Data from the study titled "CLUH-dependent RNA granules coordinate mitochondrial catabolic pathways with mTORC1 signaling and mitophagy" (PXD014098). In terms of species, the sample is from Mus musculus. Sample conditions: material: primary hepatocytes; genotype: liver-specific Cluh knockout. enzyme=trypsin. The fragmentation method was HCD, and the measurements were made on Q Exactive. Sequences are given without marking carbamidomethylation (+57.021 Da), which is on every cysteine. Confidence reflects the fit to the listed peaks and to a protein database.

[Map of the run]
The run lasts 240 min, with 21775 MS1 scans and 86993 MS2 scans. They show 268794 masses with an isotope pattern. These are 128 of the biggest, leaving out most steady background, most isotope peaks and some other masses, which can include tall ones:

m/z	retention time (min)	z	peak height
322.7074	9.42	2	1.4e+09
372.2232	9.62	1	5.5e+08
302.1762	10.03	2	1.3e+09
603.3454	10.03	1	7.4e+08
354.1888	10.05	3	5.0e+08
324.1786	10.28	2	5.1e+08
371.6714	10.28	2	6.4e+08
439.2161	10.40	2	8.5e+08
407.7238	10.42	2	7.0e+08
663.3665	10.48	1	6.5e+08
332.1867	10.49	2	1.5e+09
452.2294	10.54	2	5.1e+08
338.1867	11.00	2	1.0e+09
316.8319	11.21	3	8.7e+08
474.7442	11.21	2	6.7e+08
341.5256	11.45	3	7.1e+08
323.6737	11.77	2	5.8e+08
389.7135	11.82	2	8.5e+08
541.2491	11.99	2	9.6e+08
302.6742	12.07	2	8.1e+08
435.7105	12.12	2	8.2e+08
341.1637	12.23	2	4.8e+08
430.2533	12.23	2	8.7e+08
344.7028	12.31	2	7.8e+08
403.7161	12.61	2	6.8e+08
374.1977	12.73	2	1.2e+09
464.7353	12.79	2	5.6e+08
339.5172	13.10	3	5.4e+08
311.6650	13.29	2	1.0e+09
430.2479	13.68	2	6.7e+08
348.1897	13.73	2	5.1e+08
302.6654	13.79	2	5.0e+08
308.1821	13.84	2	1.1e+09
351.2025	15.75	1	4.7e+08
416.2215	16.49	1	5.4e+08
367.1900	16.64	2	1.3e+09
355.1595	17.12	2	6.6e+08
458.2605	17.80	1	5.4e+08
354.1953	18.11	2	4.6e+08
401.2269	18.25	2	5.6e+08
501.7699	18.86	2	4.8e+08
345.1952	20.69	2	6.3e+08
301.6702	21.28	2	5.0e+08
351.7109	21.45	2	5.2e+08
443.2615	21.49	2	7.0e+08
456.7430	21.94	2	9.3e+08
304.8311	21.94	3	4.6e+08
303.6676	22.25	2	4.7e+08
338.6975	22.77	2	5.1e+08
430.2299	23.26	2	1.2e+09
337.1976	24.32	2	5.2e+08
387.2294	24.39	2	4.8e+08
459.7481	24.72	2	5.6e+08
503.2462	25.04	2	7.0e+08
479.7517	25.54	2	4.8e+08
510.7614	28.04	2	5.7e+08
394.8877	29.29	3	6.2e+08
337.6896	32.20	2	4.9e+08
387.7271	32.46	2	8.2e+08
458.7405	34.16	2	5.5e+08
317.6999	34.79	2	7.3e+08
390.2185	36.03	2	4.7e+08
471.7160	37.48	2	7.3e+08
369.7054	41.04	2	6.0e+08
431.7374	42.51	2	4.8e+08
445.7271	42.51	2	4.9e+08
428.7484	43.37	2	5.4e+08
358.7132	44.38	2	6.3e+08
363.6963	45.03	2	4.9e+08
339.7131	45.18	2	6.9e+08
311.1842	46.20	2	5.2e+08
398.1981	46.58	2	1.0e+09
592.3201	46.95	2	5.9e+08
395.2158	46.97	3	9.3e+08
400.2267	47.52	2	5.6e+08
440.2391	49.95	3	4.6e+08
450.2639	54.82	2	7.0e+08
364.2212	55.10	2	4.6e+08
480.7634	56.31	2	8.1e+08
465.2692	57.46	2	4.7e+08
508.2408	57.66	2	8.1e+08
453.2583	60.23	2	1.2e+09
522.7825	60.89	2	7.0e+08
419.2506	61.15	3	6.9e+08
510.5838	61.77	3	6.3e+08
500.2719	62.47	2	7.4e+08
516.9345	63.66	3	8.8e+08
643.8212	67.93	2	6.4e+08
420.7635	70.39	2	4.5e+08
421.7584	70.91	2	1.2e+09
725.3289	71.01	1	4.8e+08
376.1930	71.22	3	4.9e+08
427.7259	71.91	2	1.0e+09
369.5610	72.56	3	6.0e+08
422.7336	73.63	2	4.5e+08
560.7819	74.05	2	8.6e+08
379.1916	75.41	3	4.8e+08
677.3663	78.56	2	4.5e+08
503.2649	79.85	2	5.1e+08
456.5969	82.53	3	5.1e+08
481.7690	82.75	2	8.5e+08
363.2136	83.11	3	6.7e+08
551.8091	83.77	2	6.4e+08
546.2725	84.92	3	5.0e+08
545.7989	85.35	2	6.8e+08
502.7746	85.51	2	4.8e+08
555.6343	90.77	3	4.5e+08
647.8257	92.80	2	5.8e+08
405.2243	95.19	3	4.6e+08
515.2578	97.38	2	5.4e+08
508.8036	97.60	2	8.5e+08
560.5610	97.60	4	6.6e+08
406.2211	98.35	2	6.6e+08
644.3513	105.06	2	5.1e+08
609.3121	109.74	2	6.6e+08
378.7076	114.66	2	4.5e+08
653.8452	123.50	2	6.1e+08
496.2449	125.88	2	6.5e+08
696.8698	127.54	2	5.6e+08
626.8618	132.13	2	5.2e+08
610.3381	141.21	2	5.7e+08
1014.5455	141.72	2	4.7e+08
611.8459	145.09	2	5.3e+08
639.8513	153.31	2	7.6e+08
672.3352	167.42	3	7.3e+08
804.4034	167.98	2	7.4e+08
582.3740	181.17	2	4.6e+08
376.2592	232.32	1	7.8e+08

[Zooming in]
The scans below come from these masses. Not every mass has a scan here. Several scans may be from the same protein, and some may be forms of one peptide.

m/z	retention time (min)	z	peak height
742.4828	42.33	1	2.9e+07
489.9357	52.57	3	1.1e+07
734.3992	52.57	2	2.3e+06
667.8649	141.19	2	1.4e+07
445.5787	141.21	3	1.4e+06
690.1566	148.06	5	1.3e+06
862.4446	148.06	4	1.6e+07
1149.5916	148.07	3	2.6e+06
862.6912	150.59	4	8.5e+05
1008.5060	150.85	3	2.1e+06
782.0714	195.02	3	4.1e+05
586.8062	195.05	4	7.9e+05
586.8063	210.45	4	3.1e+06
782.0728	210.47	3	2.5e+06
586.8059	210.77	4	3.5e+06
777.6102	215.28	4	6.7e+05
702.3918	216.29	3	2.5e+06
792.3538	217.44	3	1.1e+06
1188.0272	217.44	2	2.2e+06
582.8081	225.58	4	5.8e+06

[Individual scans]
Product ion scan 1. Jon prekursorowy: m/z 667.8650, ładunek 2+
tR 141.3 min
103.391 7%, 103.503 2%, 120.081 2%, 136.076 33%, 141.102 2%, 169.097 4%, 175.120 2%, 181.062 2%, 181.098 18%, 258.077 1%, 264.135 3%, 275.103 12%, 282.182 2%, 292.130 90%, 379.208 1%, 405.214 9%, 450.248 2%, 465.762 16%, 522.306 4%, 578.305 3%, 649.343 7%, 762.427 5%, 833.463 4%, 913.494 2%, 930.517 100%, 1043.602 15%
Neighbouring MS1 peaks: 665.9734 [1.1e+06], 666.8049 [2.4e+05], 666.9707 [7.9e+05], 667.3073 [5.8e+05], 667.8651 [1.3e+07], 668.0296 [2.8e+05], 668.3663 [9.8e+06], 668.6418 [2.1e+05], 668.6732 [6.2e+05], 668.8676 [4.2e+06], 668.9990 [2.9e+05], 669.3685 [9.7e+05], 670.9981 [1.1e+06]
Ion assignments:
175.120 → y1 +R
379.208 → y3 +GF
450.248 → y4 +A
578.305 → y5 +Q
649.343 → y6 +A
762.427 → y7 +L
833.463 → y8 +A
930.517 → y9 +P
465.762 → y9 2+
1043.602 → y10 +I
522.306 → y10 2+
292.130 → b2 +YQ
405.214 → b3 +I
913.494 → y9-NH3
275.103 → b2-NH3
264.135 → a2
141.102 → int(PA-CO)
169.097 → int(PA)
282.182 → int(IPA)
120.081 → F immonium
136.076 → Y immonium
Possible sequences: {"YQIPALAQAGFR": "very high, 99%"}
Protein: Bifunctional epoxide hydrolase 2 (Ephx2, P34914)

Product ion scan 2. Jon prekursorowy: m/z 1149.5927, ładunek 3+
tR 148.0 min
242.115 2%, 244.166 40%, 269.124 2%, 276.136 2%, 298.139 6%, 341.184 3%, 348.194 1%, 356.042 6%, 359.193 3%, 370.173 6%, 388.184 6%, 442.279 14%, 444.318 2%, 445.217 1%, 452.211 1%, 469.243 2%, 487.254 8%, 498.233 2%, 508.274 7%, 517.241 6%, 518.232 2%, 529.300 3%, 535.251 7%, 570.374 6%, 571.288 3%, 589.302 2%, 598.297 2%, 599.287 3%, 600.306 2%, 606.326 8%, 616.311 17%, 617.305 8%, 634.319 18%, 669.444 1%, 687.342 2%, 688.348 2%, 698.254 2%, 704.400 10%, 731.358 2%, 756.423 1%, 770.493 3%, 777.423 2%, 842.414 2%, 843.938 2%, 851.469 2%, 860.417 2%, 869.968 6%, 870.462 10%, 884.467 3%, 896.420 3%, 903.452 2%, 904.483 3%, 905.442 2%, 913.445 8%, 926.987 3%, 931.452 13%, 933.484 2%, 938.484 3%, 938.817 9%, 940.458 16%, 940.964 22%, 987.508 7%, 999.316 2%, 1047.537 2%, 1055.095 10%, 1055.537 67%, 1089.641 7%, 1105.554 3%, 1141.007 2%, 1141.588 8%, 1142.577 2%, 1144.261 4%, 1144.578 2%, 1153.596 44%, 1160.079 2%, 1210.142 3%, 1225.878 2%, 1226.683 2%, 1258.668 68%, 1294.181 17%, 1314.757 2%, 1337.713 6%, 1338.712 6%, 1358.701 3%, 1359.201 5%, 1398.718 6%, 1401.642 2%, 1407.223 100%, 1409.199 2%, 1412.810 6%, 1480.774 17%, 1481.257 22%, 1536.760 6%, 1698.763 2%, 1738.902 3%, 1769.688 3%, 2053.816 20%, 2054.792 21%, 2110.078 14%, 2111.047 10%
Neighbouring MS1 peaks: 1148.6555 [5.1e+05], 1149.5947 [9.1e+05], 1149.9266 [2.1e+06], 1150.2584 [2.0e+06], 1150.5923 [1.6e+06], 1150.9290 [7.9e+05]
Ion assignments:
442.279 → y4
570.374 → y5 +K
669.444 → y6 +V
770.493 → y7 +T
1089.641 → y10 +GYV
1226.683 → y11 +H
1412.810 → y13 +VS
1738.902 → y16 +PND
869.968 → y16 2+
926.987 → y17 2+ +N
2110.078 → y19 +PC
1055.537 → y19 2+
1153.596 → y21 2+ +PV
1210.142 → y22 2+ +L
1258.668 → y23 2+ +P
1294.181 → y24 2+ +A
1358.701 → y25 2+ +E
1407.223 → y26 2+ +P
1480.774 → y27 2+ +F
359.193 → b4
487.254 → b5 +Q
634.319 → b6 +F
860.417 → b8 +PE
931.452 → b9 +A
1141.588 → b11 +PL
1337.713 → b13 +PV
1144.578 → y21-H2O 2+
1398.718 → y26-NH3 2+
341.184 → b4-H2O
469.243 → b5-H2O
616.311 → b6-H2O
617.305 → b6-NH3
842.414 → b8-H2O
913.445 → b9-H2O
606.326 → a6
276.136 → int(QF)
298.139 → int(PEA)
388.184 → int(TGTQ)
508.274 → int(PEAPL)
698.254 → int(PCNPND)
1338.712 → b13 iso1
1359.201 → y25 2+ iso1
Possible sequences: {"VTGTQFPEAPLPVPCNPNDVSHGYVTVKPGIR": "very high, 99%"}
Protein: Bifunctional epoxide hydrolase 2 (Ephx2, P34914)

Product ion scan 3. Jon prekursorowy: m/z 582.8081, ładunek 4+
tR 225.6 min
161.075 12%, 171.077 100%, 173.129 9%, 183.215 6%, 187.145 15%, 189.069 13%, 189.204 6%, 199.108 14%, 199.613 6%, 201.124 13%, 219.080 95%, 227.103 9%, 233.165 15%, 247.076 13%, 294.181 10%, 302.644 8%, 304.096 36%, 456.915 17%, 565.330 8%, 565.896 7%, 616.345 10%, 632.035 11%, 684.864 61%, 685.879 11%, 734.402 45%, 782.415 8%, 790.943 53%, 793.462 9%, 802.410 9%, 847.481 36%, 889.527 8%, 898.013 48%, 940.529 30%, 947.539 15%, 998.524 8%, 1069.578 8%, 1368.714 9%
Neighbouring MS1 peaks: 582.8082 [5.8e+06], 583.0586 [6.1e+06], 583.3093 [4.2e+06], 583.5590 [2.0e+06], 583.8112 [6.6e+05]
Ion assignments:
616.345 → y11 2+
1368.714 → y12 +H
684.864 → y12 2+
456.915 → y12 3+
734.402 → y13 2+ +V
790.943 → y14 2+ +L
847.481 → y15 2+ +I
565.330 → y15 3+
898.013 → y16 2+ +T
947.539 → y17 2+ +V
632.035 → y17 3+
247.076 → b2 +DM
304.096 → b3 +G
782.415 → y14-NH3 2+
219.080 → a2
161.075 → int(MG-CO)
173.129 → int(VT-CO)
189.069 → int(MG)
201.124 → int(VT)
Possible sequences: {"DMGMVTILVHNTASALRELEK": "high, 90%"}
Protein: Bifunctional epoxide hydrolase 2 (Ephx2, P34914)

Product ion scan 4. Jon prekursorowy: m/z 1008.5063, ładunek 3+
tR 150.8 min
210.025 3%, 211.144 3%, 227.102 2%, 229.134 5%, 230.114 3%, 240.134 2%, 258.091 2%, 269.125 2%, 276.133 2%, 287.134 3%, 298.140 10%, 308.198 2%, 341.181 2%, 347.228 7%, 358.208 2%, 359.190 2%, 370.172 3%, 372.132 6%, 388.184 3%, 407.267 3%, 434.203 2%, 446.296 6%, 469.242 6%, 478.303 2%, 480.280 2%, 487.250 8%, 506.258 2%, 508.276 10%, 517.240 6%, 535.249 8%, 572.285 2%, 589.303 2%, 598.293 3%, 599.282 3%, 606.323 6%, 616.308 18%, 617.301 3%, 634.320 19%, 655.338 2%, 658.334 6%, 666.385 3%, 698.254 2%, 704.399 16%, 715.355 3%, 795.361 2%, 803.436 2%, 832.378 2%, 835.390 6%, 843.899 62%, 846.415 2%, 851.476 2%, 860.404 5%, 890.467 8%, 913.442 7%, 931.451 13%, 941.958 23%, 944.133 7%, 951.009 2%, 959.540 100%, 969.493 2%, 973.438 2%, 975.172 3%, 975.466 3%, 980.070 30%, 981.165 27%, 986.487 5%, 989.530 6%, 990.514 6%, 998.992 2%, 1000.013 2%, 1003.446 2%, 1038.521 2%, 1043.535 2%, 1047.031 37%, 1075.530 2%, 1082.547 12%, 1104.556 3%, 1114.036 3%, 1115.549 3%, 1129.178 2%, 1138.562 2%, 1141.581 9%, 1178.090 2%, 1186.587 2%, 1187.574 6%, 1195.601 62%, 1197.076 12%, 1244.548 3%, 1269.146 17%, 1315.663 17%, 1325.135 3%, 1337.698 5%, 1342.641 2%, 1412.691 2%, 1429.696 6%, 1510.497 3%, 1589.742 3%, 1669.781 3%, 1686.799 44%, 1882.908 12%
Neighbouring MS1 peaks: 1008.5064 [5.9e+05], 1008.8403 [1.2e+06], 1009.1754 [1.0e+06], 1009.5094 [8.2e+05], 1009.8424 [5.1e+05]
Against scan 2, the neutral mass is about 423.26 Da lighter. Shared peaks include scan 2's b4, b5, b6, b8, b9, b11 and b13. Shifted by that mass: scan 2's y7 to 347.228 (y3 here), y10 to 666.385 (y6 here), y11 to 803.436 (y7 here), y13 to 989.530 (y9 here), y16 to 1315.663 (y12 here).
Ion assignments:
347.228 → y3 +TVK
446.296 → y4 +V
666.385 → y6 +GY
803.436 → y7 +H
890.467 → y8 +S
989.530 → y9 +V
1104.556 → y10 +D
1315.663 → y12 +PN
658.334 → y12 2+
1429.696 → y13 +N
715.355 → y13 2+
1589.742 → y14 +C
795.361 → y14 2+
1686.799 → y15 +P
843.899 → y15 2+
1882.908 → y17 +PV
941.958 → y17 2+
1047.031 → y19 2+ +PL
1082.547 → y20 2+ +A
1195.601 → y22 2+ +PE
1269.146 → y23 2+ +F
359.190 → b4
487.250 → b5 +Q
634.320 → b6 +F
860.404 → b8 +PE
931.451 → b9 +A
1141.581 → b11 +PL
1337.698 → b13 +PV
1412.691 → y13-NH3
1669.781 → y15-NH3
835.390 → y15-NH3 2+
1038.521 → y19-NH3 2+
1138.562 → y21-NH3 2+
1186.587 → y22-H2O 2+
240.134 → b3-H2O
341.181 → b4-H2O
469.242 → b5-H2O
616.308 → b6-H2O
617.301 → b6-NH3
913.442 → b9-H2O
606.323 → a6
211.144 → int(PL)
227.102 → int(PE)
230.114 → int(TQ)
258.091 → int(PC)
269.125 → int(GTQ-H2O)
276.133 → int(QF)
287.134 → int(GTQ)
298.140 → int(PEA)
308.198 → int(PLP)
372.132 → int(PCN)
388.184 → int(TGTQ)
407.267 → int(PLPV)
434.203 → int(GTQF)
508.276 → int(PEAPL)
698.254 → int(PCNPND)
Possible sequences: {"VTGTQFPEAPLPVPCNPNDVSHGYVTVK": "very high, 99%"}
Protein: Bifunctional epoxide hydrolase 2 (Ephx2, P34914)

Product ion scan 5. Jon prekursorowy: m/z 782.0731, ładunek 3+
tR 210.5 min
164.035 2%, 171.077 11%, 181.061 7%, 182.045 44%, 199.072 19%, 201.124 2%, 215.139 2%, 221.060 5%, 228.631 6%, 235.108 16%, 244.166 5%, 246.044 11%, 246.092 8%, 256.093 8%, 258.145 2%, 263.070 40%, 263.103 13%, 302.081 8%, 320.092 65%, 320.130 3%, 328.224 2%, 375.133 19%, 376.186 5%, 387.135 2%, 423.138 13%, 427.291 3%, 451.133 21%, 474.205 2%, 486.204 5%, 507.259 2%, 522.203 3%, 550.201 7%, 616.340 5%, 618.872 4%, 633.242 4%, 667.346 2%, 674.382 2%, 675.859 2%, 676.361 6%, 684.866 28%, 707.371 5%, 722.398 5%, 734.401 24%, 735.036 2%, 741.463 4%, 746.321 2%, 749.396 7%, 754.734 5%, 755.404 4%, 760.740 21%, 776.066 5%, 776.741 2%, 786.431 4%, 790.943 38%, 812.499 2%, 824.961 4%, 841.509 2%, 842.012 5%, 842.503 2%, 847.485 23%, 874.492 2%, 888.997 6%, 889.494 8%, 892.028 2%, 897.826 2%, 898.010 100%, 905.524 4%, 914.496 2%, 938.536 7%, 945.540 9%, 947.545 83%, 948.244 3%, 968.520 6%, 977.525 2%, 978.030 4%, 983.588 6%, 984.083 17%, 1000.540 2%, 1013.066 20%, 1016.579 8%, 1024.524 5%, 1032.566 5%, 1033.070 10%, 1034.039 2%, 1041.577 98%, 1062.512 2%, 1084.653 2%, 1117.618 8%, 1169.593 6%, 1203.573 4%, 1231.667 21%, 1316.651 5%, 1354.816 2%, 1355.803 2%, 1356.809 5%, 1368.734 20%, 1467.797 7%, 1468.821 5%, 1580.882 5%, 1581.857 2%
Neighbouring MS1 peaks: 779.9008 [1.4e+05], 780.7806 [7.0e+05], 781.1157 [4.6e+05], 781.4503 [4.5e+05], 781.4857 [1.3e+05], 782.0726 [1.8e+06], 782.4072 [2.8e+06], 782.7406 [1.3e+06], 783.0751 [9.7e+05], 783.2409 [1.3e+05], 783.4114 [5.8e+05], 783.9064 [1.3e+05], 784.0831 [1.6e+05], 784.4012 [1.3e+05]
Compared with scan 3, the neutral mass is about 15.99 Da heavier. Shared peaks include scan 3's y11 2+, y12, y12 2+, y13 2+, y14 2+, y15 2+, y16 2+ and y17 2+. Shifted by that mass: that scan's b2 to 263.070, b3 to 320.092.
Ion assignments:
674.382 → y5
945.540 → y8 +SAL
1016.579 → y9 +A
1117.618 → y10 +T
1231.667 → y11 +N
616.340 → y11 2+
1368.734 → y12 +H
684.866 → y12 2+
1467.797 → y13 +V
734.401 → y13 2+
1580.882 → y14 +L
790.943 → y14 2+
847.485 → y15 2+ +I
898.010 → y16 2+ +T
947.545 → y17 2+ +V
1013.066 → y18 2+ +M
1041.577 → y19 2+ +G
263.070 → b2 +DM[Oxidation]
320.092 → b3 +G
451.133 → b4 +M
550.201 → b5 +V
258.145 → y2-H2O
675.859 → y12-H2O 2+
888.997 → y16-H2O 2+
889.494 → y16-NH3 2+
938.536 → y17-H2O 2+
1032.566 → y19-H2O 2+
1033.070 → y19-NH3 2+
199.072 → b2-CH4SO
256.093 → b3-CH4SO
302.081 → b3-H2O
387.135 → b4-CH4SO
486.204 → b5-CH4SO
633.242 → b6-H2O
746.321 → b7-H2O
423.138 → a4
522.203 → a5
760.740 → prec-CH4SO 3+
776.066 → prec-H2O 3+
201.124 → int(VT)
215.139 → int(TI)
328.224 → int(TIL)
427.291 → int(VTIL)
Possible sequences: {"DM[Oxidation]GMVTILVHNTASALRELEK": "very high, 99%"}
Protein: Bifunctional epoxide hydrolase 2 (Ephx2, P34914)

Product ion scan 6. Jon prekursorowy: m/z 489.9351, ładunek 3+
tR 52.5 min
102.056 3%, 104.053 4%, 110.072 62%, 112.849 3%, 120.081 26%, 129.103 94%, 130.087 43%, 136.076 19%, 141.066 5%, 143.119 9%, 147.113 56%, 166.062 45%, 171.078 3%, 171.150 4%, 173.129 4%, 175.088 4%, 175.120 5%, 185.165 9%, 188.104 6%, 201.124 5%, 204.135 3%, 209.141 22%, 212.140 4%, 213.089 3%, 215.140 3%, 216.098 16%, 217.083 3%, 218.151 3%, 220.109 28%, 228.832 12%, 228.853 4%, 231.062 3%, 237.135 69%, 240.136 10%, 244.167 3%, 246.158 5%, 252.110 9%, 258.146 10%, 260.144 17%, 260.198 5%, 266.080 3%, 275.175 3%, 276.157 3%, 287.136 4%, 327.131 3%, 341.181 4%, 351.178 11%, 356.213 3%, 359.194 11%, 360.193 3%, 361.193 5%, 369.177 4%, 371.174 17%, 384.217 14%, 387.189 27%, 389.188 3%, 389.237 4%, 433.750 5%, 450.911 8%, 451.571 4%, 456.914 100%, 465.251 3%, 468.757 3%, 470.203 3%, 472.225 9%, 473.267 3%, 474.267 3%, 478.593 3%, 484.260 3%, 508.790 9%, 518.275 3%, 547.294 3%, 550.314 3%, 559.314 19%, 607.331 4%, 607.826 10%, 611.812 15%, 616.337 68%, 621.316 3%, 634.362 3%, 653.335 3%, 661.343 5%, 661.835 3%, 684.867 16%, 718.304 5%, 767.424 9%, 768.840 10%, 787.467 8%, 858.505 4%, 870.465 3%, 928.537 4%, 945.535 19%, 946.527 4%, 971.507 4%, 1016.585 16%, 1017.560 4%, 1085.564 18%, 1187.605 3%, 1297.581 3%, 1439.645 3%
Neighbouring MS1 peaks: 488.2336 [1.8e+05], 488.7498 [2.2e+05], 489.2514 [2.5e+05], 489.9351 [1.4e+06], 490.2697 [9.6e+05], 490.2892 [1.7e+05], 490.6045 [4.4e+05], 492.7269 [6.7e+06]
Against scan 3, this peptide measures about 860.42 Da lighter. Recurring here: that scan's y11 2+, y12 2+ and y12 3+.
Ion assignments:
147.113 → y1 +K
276.157 → y2 +E
389.237 → y3 +L
518.275 → y4 +E
787.467 → y6 +LR
858.505 → y7 +A
945.535 → y8 +S
473.267 → y8 2+
1016.585 → y9 +A
508.790 → y9 2+
559.314 → y10 2+ +T
616.337 → y11 2+ +N
684.867 → y12 2+ +H
456.914 → y12 3+
237.135 → b2 +VH
351.178 → b3 +N
661.343 → b12 2+
129.103 → y1-H2O
130.087 → y1-NH3
258.146 → y2-H2O
550.314 → y10-H2O 2+
607.331 → y11-H2O 2+
607.826 → y11-NH3 2+
209.141 → a2
484.260 → prec-NH3 3+
287.136 → int(NTA)
102.056 → E immonium
110.072 → H immonium
Possible sequences: {"VHNTASALRELEK": "very high, 99%"}
Protein: Bifunctional epoxide hydrolase 2 (Ephx2, P34914)

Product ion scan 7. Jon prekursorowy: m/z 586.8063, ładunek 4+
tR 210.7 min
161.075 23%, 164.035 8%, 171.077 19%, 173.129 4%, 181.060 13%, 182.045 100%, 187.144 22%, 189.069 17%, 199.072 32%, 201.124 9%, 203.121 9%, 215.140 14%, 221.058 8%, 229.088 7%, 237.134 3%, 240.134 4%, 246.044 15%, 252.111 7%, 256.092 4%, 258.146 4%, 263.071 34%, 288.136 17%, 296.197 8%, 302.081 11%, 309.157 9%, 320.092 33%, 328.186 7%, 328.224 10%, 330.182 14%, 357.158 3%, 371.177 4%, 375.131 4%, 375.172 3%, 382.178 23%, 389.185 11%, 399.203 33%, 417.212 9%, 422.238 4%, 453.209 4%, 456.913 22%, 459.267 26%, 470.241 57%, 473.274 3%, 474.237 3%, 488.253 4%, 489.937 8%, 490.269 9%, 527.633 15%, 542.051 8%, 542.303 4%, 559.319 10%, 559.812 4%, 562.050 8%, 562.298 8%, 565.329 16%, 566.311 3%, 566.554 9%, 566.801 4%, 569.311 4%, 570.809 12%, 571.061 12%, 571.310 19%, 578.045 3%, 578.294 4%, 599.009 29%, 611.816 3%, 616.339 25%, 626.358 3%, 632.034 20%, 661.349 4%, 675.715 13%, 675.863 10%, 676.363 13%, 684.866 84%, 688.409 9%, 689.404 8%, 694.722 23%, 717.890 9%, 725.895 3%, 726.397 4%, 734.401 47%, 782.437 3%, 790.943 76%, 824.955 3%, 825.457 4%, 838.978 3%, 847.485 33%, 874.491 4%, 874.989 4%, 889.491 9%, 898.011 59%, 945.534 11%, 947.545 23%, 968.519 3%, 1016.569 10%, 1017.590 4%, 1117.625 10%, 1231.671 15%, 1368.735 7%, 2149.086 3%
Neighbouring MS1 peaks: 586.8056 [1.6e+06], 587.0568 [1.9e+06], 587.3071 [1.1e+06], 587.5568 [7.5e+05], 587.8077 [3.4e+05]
The same neutral mass as scan 5, at another charge and at about the same time. Recurring here: scan 5's y11 2+, y12, y12 2+, y13 2+, y14 2+, y15 2+, y16 2+ and y17 2+.
Ion assignments:
945.534 → y8
473.274 → y8 2+
1016.569 → y9 +A
1117.625 → y10 +T
559.319 → y10 2+
1231.671 → y11 +N
616.339 → y11 2+
1368.735 → y12 +H
684.866 → y12 2+
456.913 → y12 3+
734.401 → y13 2+ +V
489.937 → y13 3+
790.943 → y14 2+ +L
527.633 → y14 3+
847.485 → y15 2+ +I
565.329 → y15 3+
898.011 → y16 2+ +T
599.009 → y16 3+
947.545 → y17 2+ +V
632.034 → y17 3+
675.715 → y18 3+ +M
694.722 → y19 3+ +G
263.071 → b2 +DM[Oxidation]
320.092 → b3 +G
258.146 → y2-H2O
675.863 → y12-H2O 2+
676.363 → y12-NH3 2+
725.895 → y13-NH3 2+
782.437 → y14-NH3 2+
838.978 → y15-NH3 2+
889.491 → y16-NH3 2+
199.072 → b2-CH4SO
256.092 → b3-CH4SO
302.081 → b3-H2O
570.809 → prec-CH4SO 4+
161.075 → int(GM-CO)
173.129 → int(VT-CO)
187.144 → int(TI-CO)
189.069 → int(GM)
201.124 → int(VT)
215.140 → int(TI)
237.134 → int(VH)
252.111 → int(HN)
288.136 → int(GMV)
328.224 → int(TIL)
389.185 → int(GMVT)
490.269 → y13 3+ iso1
571.061 → prec-CH4SO 4+ iso1
571.310 → prec-CH4SO 4+ iso2
726.397 → y13-NH3 2+ iso1
Possible sequences: {"DM[Oxidation]GMVTILVHNTASALRELEK": "very high, 99%"}
Protein: Bifunctional epoxide hydrolase 2 (Ephx2, P34914)

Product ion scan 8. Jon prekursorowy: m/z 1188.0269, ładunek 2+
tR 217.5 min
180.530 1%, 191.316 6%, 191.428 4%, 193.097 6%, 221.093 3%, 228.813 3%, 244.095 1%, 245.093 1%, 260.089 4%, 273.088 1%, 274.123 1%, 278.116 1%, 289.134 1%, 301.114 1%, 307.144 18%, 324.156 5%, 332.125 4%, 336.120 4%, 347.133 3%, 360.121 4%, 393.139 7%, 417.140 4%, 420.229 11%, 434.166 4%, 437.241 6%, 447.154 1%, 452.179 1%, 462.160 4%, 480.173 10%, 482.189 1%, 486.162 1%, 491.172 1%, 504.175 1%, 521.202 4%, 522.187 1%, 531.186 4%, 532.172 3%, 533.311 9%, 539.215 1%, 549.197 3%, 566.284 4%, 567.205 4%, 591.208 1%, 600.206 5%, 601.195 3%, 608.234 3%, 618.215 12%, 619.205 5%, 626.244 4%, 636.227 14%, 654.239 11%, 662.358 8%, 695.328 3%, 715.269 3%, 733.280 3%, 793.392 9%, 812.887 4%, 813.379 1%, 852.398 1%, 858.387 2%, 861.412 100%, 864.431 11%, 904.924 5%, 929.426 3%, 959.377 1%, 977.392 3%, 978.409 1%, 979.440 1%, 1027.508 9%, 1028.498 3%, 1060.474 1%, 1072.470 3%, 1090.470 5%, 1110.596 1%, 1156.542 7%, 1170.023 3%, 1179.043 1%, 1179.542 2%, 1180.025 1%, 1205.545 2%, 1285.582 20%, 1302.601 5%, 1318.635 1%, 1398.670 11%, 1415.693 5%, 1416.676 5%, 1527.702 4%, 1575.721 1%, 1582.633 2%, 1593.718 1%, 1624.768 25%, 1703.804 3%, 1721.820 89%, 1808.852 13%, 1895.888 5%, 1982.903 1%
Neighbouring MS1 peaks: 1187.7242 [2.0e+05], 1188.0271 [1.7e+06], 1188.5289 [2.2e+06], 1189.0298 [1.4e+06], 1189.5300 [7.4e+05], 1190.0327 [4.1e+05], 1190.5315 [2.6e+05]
Ion assignments:
307.144 → y2 +CK
420.229 → y3 +L
533.311 → y4 +L
662.358 → y5 +E
793.392 → y6 +M
864.431 → y7 +A
1027.508 → y8 +Y
1156.542 → y9 +E
1285.582 → y10 +E
1398.670 → y11 +I
1527.702 → y12 +E
1624.768 → y13 +P
812.887 → y13 2+
1721.820 → y14 +P
861.412 → y14 2+
1808.852 → y15 +S
904.924 → y15 2+
1895.888 → y16 +S
1982.903 → y17 +S
221.093 → b2 +GY
278.116 → b3 +G
393.139 → b4 +D
480.173 → b5 +S
567.205 → b6 +S
654.239 → b7 +S
977.392 → b10 +PPE
1090.470 → b11 +I
289.134 → y2-H2O
1703.804 → y14-H2O
852.398 → y14-H2O 2+
462.160 → b5-H2O
549.197 → b6-H2O
636.227 → b7-H2O
733.280 → b8-H2O
959.377 → b10-H2O
1072.470 → b11-H2O
193.097 → a2
452.179 → a5
539.215 → a6
626.244 → a7
260.089 → int(GDS)
274.123 → int(LC)
324.156 → int(PPE)
332.125 → int(AME)
336.120 → int(YGD)
437.241 → int(PPEI)
566.284 → int(PPEIE)
695.328 → int(PPEIEE)
Possible sequences: {"GYGDSSSPPEIEEYAMELLCK": "very high, 99%"}
Protein: Bifunctional epoxide hydrolase 2 (Ephx2, P34914)

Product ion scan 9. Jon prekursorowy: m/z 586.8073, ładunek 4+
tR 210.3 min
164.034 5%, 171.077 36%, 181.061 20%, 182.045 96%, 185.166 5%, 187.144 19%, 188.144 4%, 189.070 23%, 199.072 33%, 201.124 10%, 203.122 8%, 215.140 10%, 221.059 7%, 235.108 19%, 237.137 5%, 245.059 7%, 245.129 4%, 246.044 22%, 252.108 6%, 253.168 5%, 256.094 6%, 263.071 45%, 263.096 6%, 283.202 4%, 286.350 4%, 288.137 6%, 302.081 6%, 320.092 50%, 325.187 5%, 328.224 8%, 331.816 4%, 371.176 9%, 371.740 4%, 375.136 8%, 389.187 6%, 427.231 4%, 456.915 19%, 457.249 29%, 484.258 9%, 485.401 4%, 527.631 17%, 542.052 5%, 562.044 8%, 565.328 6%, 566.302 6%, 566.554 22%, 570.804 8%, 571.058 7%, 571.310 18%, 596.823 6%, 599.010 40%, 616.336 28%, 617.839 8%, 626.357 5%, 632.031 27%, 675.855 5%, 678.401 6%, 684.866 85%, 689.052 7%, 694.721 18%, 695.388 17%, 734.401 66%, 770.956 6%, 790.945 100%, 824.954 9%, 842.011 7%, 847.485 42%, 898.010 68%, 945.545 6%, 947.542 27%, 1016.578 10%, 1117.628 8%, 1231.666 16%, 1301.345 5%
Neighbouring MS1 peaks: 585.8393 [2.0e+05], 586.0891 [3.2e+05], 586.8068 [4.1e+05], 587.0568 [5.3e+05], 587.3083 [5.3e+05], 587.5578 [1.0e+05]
The same neutral mass as scan 5, at another charge and at about the same time. The peaks in common include scan 5's y11, y11 2+, y12 2+, y13 2+, y14 2+, y15 2+, y16 2+ and y17 2+.
Ion assignments:
945.545 → y8
1016.578 → y9 +A
1117.628 → y10 +T
1231.666 → y11 +N
616.336 → y11 2+
684.866 → y12 2+ +H
456.915 → y12 3+
734.401 → y13 2+ +V
790.945 → y14 2+ +L
527.631 → y14 3+
847.485 → y15 2+ +I
565.328 → y15 3+
898.010 → y16 2+ +T
599.010 → y16 3+
947.542 → y17 2+ +V
632.031 → y17 3+
694.721 → y19 3+ +GM
263.071 → b2 +DM[Oxidation]
320.092 → b3 +G
675.855 → y12-H2O 2+
199.072 → b2-CH4SO
245.059 → b2-H2O
256.094 → b3-CH4SO
302.081 → b3-H2O
570.804 → prec-CH4SO 4+
187.144 → int(TI-CO)
189.070 → int(GM)
201.124 → int(VT)
215.140 → int(TI)
237.137 → int(VH)
252.108 → int(HN)
288.137 → int(GMV)
328.224 → int(TIL)
389.187 → int(GMVT)
457.249 → y12 3+ iso1
571.058 → prec-CH4SO 4+ iso1
571.310 → prec-CH4SO 4+ iso2
Possible sequences: {"DM[Oxidation]GMVTILVHNTASALRELEK": "very high, 99%"}
Protein: Bifunctional epoxide hydrolase 2 (Ephx2, P34914)

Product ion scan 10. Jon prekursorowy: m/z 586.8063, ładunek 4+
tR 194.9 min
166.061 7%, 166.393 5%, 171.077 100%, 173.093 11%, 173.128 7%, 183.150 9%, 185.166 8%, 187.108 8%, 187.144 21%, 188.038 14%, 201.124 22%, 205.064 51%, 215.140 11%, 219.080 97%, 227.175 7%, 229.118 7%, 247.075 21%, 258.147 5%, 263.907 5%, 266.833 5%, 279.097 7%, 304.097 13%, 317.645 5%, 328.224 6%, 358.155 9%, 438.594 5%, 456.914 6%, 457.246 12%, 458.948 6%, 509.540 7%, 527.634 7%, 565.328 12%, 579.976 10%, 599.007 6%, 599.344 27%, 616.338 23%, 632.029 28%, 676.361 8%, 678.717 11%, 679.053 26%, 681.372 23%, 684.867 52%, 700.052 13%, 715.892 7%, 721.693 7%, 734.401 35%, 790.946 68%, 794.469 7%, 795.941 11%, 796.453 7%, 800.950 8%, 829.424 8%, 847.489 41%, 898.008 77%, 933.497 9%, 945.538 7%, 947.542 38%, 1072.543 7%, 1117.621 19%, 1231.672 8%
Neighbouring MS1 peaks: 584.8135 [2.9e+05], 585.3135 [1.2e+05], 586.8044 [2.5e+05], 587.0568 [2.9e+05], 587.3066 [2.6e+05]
Same precursor as scan 7, but 16 min earlier. A modification may sit on another residue here, which would move the fragments between the two sites. Shared peaks include that scan's y14 2+, y14 3+, y15 2+, y15 3+, y16 2+, y16 3+, y17 2+ and y17 3+.
Ion assignments:
945.538 → y8
1117.621 → y10 +TA
1231.672 → y11 +N
616.338 → y11 2+
684.867 → y12 2+ +H
456.914 → y12 3+
734.401 → y13 2+ +V
790.946 → y14 2+ +L
527.634 → y14 3+
847.489 → y15 2+ +I
565.328 → y15 3+
898.008 → y16 2+ +T
599.007 → y16 3+
947.542 → y17 2+ +V
632.029 → y17 3+
700.052 → y19 3+ +GM[Oxidation]
247.075 → b2 +DM
304.097 → b3 +G
258.147 → y2-H2O
676.361 → y12-NH3 2+
219.080 → a2
173.093 → int(TA)
173.128 → int(VT-CO)
187.144 → int(TI-CO)
201.124 → int(VT)
205.064 → int(GM[Oxidation])
215.140 → int(TI)
227.175 → int(IL)
328.224 → int(TIL)
Possible sequences: {"DMGM[Oxidation]VTILVHNTASALRELEK": "very high, 98%"}
Protein: Bifunctional epoxide hydrolase 2 (Ephx2, P34914)

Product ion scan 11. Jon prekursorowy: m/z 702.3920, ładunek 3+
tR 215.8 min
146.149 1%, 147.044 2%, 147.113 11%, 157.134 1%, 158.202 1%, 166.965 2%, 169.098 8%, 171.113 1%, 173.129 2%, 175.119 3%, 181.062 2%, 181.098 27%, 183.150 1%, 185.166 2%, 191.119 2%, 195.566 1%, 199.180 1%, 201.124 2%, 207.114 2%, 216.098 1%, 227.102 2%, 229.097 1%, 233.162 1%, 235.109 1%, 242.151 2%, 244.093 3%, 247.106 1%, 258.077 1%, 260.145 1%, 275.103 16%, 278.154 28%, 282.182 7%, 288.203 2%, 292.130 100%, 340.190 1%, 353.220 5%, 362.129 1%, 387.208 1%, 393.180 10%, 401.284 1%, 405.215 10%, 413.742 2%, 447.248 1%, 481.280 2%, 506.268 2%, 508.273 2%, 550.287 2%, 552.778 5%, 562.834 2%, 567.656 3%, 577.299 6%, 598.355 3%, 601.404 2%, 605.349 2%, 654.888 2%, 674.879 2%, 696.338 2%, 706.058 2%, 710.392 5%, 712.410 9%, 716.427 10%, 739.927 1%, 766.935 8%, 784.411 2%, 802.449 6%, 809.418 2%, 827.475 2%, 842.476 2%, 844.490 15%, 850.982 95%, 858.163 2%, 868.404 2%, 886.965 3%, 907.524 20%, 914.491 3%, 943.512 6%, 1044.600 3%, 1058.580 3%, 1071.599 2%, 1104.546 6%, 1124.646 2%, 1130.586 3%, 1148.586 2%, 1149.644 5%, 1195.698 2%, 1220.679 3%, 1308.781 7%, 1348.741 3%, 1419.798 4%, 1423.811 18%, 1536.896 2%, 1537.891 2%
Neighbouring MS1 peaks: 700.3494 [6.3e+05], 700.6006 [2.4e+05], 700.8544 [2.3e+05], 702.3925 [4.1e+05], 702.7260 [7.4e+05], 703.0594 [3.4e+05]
Relative to scan 1, this peptide measures about 770.44 Da heavier. Shared peaks include scan 1's b2 and b3. Moved by the same mass, divided by the ion's charge: that scan's y3 to 1149.644 (y10 here), y4 to 1220.679 (y11 here), y5 to 1348.741 (y12 here), y6 to 1419.798 (y13 here), y9 2+ to 850.982 (y16 2+ here).
Ion assignments:
147.113 → y1 +K
278.154 → y2 +M
393.180 → y3 +D
506.268 → y4 +I
577.299 → y5 +A
1149.644 → y10
1220.679 → y11 +A
1348.741 → y12 +Q
674.879 → y12 2+
1419.798 → y13 +A
710.392 → y13 2+
766.935 → y14 2+ +L
802.449 → y15 2+ +A
850.982 → y16 2+ +P
567.656 → y16 3+
907.524 → y17 2+ +I
605.349 → y17 3+
292.130 → b2 +YQ
405.215 → b3 +I
260.145 → y2-H2O
842.476 → y16-NH3 2+
275.103 → b2-NH3
387.208 → b3-H2O
169.098 → int(PA)
242.151 → int(QI)
282.182 → int(IPA)
353.220 → int(PALA)
481.280 → int(PALAQ)
Possible sequences: {"YQIPALAQAGFRVLAIDMK": "very high, 99%"}
Protein: Bifunctional epoxide hydrolase 2 (Ephx2, P34914)

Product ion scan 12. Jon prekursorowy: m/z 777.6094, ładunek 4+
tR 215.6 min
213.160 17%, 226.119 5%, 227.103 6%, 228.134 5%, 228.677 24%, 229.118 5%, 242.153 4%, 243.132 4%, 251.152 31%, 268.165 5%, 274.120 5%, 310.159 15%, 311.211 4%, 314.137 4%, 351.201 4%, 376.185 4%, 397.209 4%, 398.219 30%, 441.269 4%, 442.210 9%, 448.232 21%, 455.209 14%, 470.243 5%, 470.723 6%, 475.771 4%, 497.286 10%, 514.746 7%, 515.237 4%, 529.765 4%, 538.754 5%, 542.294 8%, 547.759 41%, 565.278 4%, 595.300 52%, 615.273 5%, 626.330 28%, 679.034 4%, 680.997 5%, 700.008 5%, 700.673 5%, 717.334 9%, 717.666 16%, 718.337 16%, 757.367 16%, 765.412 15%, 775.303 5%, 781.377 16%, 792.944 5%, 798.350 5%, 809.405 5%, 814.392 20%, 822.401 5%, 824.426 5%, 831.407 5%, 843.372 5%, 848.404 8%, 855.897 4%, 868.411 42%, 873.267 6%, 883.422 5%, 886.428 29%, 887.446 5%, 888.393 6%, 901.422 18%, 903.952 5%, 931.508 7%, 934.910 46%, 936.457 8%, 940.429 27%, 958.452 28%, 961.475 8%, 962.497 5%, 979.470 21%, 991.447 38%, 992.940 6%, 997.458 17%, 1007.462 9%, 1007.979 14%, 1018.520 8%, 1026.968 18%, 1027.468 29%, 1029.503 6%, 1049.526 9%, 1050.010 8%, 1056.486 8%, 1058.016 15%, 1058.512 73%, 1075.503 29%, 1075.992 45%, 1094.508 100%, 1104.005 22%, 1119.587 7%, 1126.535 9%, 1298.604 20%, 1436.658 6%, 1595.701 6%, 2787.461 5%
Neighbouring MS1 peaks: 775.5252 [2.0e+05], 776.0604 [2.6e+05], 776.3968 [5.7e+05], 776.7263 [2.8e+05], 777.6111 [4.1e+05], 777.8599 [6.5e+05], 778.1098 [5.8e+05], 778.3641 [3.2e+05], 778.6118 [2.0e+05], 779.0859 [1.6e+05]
Ion assignments:
448.232 → y3 +SWR
595.300 → y4 +F
781.377 → y5 +W
868.411 → y6 +S
997.458 → y7 +E
1094.508 → y8 +P
547.759 → y8 2+
1298.604 → y10 +GF
718.337 → y11 2+ +H
1595.701 → y12 +C
798.350 → y12 2+
934.910 → y14 2+ +CL
991.447 → y15 2+ +L
1026.968 → y16 2+ +A
1075.503 → y17 2+ +P
717.334 → y17 3+
1104.005 → y18 2+ +G
251.152 → b2 +LH
398.219 → b3 +F
497.286 → b4 +V
626.330 → b5 +E
757.367 → b6 +M
814.392 → b7 +G
901.422 → b8 +S
958.452 → b9 +G
1126.535 → b11 +PA
1007.462 → b18 2+
538.754 → y8-H2O 2+
883.422 → b8-H2O
442.210 → b8-H2O 2+
940.429 → b9-H2O
470.723 → b9-H2O 2+
226.119 → int(GPA)
227.103 → int(PE)
229.118 → int(VE)
274.120 → int(SW)
314.137 → int(PES)
717.666 → y17 3+ iso1
1027.468 → y16 2+ iso1
Possible sequences: {"LHFVEMGSGPALCLCHGFPESWFSWR": "very high, 99%"}
Protein: Bifunctional epoxide hydrolase 2 (Ephx2, P34914)

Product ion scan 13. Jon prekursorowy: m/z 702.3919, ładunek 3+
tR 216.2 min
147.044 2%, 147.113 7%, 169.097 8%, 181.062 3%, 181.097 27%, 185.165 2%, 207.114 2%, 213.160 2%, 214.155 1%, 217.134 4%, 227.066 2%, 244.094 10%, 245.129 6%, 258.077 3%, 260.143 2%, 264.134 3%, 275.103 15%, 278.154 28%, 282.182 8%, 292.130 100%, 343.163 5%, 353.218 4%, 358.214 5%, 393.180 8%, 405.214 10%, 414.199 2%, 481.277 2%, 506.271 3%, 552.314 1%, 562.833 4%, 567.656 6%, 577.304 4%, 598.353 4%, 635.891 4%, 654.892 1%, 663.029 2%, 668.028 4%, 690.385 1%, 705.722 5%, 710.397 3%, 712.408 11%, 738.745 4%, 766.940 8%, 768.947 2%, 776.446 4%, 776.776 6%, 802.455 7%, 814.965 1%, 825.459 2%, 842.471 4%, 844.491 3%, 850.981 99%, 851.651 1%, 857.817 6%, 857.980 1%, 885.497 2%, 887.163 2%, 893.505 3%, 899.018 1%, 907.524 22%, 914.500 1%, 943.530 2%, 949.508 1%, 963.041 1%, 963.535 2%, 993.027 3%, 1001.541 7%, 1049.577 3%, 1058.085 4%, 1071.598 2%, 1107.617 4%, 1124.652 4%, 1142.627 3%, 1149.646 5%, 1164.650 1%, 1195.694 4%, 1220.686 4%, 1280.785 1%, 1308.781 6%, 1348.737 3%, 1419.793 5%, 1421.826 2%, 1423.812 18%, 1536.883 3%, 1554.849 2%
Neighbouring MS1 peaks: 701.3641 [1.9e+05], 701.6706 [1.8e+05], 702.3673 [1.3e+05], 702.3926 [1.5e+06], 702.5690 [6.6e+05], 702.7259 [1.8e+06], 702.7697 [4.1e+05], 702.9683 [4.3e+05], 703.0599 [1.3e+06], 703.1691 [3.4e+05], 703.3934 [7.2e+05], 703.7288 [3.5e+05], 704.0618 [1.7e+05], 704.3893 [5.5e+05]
Same precursor as scan 11 and at about the same time. The peaks in common include that scan's y12, y13, y13 2+, y14 2+, y15 2+, y16 2+, y16 3+ and y17 2+.
Ion assignments:
147.113 → y1 +K
278.154 → y2 +M
393.180 → y3 +D
506.271 → y4 +I
577.304 → y5 +A
690.385 → y6 +L
1149.646 → y10
1220.686 → y11 +A
1348.737 → y12 +Q
1419.793 → y13 +A
710.397 → y13 2+
766.940 → y14 2+ +L
802.455 → y15 2+ +A
850.981 → y16 2+ +P
567.656 → y16 3+
907.524 → y17 2+ +I
292.130 → b2 +YQ
405.214 → b3 +I
914.500 → b17 2+
260.143 → y2-H2O
842.471 → y16-NH3 2+
899.018 → y17-NH3 2+
963.041 → y18-NH3 2+
275.103 → b2-NH3
264.134 → a2
169.097 → int(PA)
185.165 → int(VL-CO)
213.160 → int(VL)
282.182 → int(IPA)
353.218 → int(PALA)
481.277 → int(PALAQ)
552.314 → int(PALAQA)
963.535 → y18-NH3 2+ iso1
Possible sequences: {"YQIPALAQAGFRVLAIDMK": "very high, 99%"}
Protein: Bifunctional epoxide hydrolase 2 (Ephx2, P34914)

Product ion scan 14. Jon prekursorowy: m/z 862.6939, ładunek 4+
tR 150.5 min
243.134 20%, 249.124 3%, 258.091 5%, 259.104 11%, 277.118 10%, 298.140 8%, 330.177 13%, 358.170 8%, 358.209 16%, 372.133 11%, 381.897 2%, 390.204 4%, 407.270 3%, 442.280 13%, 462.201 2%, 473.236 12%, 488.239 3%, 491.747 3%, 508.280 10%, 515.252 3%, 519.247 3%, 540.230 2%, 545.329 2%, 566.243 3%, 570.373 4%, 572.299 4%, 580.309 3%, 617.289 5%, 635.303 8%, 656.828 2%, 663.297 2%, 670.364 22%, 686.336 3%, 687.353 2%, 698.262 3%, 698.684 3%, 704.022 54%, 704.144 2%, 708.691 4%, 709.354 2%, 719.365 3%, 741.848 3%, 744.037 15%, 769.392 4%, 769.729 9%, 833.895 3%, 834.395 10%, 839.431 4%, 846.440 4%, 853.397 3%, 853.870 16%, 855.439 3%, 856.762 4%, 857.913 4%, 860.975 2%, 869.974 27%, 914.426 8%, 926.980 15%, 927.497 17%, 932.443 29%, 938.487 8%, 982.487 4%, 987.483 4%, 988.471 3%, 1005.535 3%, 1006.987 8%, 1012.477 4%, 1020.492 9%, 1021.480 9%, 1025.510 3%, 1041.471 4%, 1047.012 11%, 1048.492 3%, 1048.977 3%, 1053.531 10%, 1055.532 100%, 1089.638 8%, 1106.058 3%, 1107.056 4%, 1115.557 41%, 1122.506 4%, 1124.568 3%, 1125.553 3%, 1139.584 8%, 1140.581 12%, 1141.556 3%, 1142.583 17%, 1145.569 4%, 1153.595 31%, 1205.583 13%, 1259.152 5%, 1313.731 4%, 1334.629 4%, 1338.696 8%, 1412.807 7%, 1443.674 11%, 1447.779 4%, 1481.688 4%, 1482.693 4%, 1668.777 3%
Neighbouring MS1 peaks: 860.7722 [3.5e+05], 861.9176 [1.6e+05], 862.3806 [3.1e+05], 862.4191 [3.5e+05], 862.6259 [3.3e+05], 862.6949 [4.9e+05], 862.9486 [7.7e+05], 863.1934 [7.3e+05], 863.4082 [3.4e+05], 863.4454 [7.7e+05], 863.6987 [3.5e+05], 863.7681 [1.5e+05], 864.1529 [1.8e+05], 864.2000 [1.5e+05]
Compared with scan 2, this peptide measures about 0.99 Da heavier. Shared peaks include scan 2's y4, y5, y10, y13, y16 2+, y17 2+, y19 2+ and y21 2+. Shifted by that mass: scan 2's b5 to 488.239, b6 to 635.303, b9 to 932.443, b11 to 1142.583, b13 to 1338.696.
Ion assignments:
442.280 → y4
570.373 → y5 +K
1089.638 → y10
545.329 → y10 2+
1313.731 → y12 +SH
1412.807 → y13 +V
869.974 → y16 2+ +PND
580.309 → y16 3+
926.980 → y17 2+ +N
1006.987 → y18 2+ +C
1055.532 → y19 2+ +P
704.022 → y19 3+
1153.595 → y21 2+ +PV
769.392 → y21 3+
839.431 → y23 3+ +PL
938.487 → y26 3+ +PEA
488.239 → b5
635.303 → b6 +F
932.443 → b9 +PEA
1142.583 → b11 +PL
1338.696 → b13 +PV
860.975 → y16-H2O 2+
1047.012 → y19-NH3 2+
617.289 → b6-H2O
914.426 → b9-H2O
1012.477 → b10-NH3
1124.568 → b11-H2O
1125.553 → b11-NH3
249.124 → int(Q[Deamidated]F-CO)
258.091 → int(PC)
277.118 → int(Q[Deamidated]F)
298.140 → int(PEA)
372.133 → int(PCN)
508.280 → int(PEAPL)
698.262 → int(PCNPND)
769.729 → y21 3+ iso1
Possible sequences: {"VTGTQ[Deamidated]FPEAPLPVPCNPNDVSHGYVTVKPGIR": "high, 85%"}
Protein: Bifunctional epoxide hydrolase 2 (Ephx2, P34914)

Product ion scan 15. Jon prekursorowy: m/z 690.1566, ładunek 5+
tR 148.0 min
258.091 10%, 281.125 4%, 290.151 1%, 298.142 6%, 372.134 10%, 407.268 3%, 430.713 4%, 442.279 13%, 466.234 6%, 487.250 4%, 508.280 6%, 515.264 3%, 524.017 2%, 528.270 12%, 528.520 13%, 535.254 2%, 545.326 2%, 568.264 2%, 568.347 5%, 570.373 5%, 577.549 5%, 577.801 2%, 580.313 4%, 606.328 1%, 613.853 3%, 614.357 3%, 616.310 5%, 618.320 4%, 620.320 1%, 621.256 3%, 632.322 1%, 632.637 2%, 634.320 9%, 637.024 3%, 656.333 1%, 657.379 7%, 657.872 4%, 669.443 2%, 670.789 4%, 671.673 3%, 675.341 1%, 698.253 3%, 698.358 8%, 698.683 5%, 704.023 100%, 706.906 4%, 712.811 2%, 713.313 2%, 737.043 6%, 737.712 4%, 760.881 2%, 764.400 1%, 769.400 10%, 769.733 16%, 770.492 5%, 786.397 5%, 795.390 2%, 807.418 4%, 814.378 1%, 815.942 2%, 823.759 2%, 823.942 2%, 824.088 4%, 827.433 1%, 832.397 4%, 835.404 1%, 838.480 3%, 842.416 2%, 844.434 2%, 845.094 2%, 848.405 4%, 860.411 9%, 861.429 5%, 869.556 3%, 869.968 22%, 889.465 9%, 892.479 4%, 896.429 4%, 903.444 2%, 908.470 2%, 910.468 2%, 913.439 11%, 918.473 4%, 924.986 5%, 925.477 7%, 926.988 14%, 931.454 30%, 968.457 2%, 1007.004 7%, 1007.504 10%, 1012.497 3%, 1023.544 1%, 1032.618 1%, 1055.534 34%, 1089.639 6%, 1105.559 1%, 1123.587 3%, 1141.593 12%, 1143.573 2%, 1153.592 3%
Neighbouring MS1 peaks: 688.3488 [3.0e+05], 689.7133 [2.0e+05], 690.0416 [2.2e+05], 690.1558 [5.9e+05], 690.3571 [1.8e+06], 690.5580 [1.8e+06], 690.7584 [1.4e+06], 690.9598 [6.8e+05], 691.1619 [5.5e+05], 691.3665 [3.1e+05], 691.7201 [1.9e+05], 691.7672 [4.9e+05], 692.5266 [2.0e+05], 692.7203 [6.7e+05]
Same neutral mass as scan 2, in a different charge state and at about the same time. Shared peaks include that scan's y5, y6, y7, y10, y16 2+, y17 2+, y19 2+ and y21 2+.
Ion assignments:
442.279 → y4
570.373 → y5 +K
669.443 → y6 +V
770.492 → y7 +T
869.556 → y8 +V
1032.618 → y9 +Y
1089.639 → y10 +G
545.326 → y10 2+
613.853 → y11 2+ +H
657.379 → y12 2+ +S
706.906 → y13 2+ +V
869.968 → y16 2+ +PND
580.313 → y16 3+
926.988 → y17 2+ +N
618.320 → y17 3+
1007.004 → y18 2+ +C
671.673 → y18 3+
1055.534 → y19 2+ +P
704.023 → y19 3+
737.043 → y20 3+ +V
1153.592 → y21 2+ +P
769.400 → y21 3+
487.250 → b5
634.320 → b6 +F
860.411 → b8 +PE
931.454 → b9 +A
1141.593 → b11 +PL
918.473 → y17-NH3 2+
616.310 → b6-H2O
842.416 → b8-H2O
913.439 → b9-H2O
1123.587 → b11-H2O
606.328 → a6
258.091 → int(PC)
298.142 → int(PEA)
372.134 → int(PCN)
407.268 → int(PLPV)
508.280 → int(PEAPL)
698.253 → int(PCNPND)
614.357 → y11 2+ iso1
769.733 → y21 3+ iso1
1007.504 → y18 2+ iso1
Possible sequences: {"VTGTQFPEAPLPVPCNPNDVSHGYVTVKPGIR": "very high, 99%"}
Protein: Bifunctional epoxide hydrolase 2 (Ephx2, P34914)

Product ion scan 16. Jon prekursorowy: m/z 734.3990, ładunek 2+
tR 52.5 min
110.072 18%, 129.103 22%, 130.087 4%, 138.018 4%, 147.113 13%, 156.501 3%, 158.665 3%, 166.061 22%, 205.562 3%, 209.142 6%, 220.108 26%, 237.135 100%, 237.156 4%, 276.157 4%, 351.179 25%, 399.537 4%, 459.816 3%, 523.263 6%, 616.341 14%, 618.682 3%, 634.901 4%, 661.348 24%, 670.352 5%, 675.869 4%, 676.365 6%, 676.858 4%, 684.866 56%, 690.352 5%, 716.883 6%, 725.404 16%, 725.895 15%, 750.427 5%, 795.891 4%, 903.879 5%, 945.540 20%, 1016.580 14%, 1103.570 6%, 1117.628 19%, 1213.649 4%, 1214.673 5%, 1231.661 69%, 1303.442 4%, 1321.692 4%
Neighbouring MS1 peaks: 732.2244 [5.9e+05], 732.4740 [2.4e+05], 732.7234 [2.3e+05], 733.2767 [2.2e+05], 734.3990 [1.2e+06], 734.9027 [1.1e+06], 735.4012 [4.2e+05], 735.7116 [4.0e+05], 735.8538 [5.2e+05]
The same neutral mass as scan 6, in a different charge state and at about the same time. Shared peaks include that scan's b3, b12 2+, y1, y2, y8, y9, y11 2+ and y12 2+.
Ion assignments:
147.113 → y1 +K
276.157 → y2 +E
945.540 → y8
1016.580 → y9 +A
1117.628 → y10 +T
1231.661 → y11 +N
616.341 → y11 2+
684.866 → y12 2+ +H
237.135 → b2 +VH
351.179 → b3 +N
523.263 → b5 +TA
1321.692 → b12
661.348 → b12 2+
129.103 → y1-H2O
130.087 → y1-NH3
1213.649 → y11-H2O
675.869 → y12-H2O 2+
209.142 → a2
725.404 → prec-H2O 2+
725.895 → prec-NH3 2+
110.072 → H immonium
676.365 → y12-H2O 2+ iso1
Possible sequences: {"VHNTASALRELEK": "very high, 99%"}
Protein: Bifunctional epoxide hydrolase 2 (Ephx2, P34914)

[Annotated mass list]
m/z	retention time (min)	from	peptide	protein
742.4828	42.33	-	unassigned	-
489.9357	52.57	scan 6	VHNTASALRELEK	Ephx2
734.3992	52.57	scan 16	VHNTASALRELEK	Ephx2
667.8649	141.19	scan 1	YQIPALAQAGFR	Ephx2
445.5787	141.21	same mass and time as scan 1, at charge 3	YQIPALAQAGFR	Ephx2
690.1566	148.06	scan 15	VTGTQFPEAPLPVPCNPNDVSHGYVTVKPGIR	Ephx2
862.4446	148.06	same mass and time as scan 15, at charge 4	VTGTQFPEAPLPVPCNPNDVSHGYVTVKPGIR	Ephx2
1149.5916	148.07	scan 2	VTGTQFPEAPLPVPCNPNDVSHGYVTVKPGIR	Ephx2
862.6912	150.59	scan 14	VTGTQ[Deamidated]FPEAPLPVPCNPNDVSHGYVTVKPGIR	Ephx2
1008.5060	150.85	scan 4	VTGTQFPEAPLPVPCNPNDVSHGYVTVK	Ephx2
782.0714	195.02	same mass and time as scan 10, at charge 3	DMGM[Oxidation]VTILVHNTASALRELEK	Ephx2
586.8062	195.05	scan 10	DMGM[Oxidation]VTILVHNTASALRELEK	Ephx2
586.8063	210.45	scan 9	DM[Oxidation]GMVTILVHNTASALRELEK	Ephx2
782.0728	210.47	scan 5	DM[Oxidation]GMVTILVHNTASALRELEK	Ephx2
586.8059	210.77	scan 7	DM[Oxidation]GMVTILVHNTASALRELEK	Ephx2
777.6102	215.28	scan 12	LHFVEMGSGPALCLCHGFPESWFSWR	Ephx2
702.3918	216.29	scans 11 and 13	YQIPALAQAGFRVLAIDMK	Ephx2
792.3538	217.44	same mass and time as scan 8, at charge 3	GYGDSSSPPEIEEYAMELLCK	Ephx2
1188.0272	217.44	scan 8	GYGDSSSPPEIEEYAMELLCK	Ephx2
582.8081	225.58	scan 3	DMGMVTILVHNTASALRELEK	Ephx2

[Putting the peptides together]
- Scans 1, 2, 3, 4, 5, 6, 7, 8, 9, 10, 11, 12, 13, 14, 15 and 16: 8 peptides of Bifunctional epoxide hydrolase 2 (Ephx2, P34914). These scans cover residues 195-313 of its 554 residues.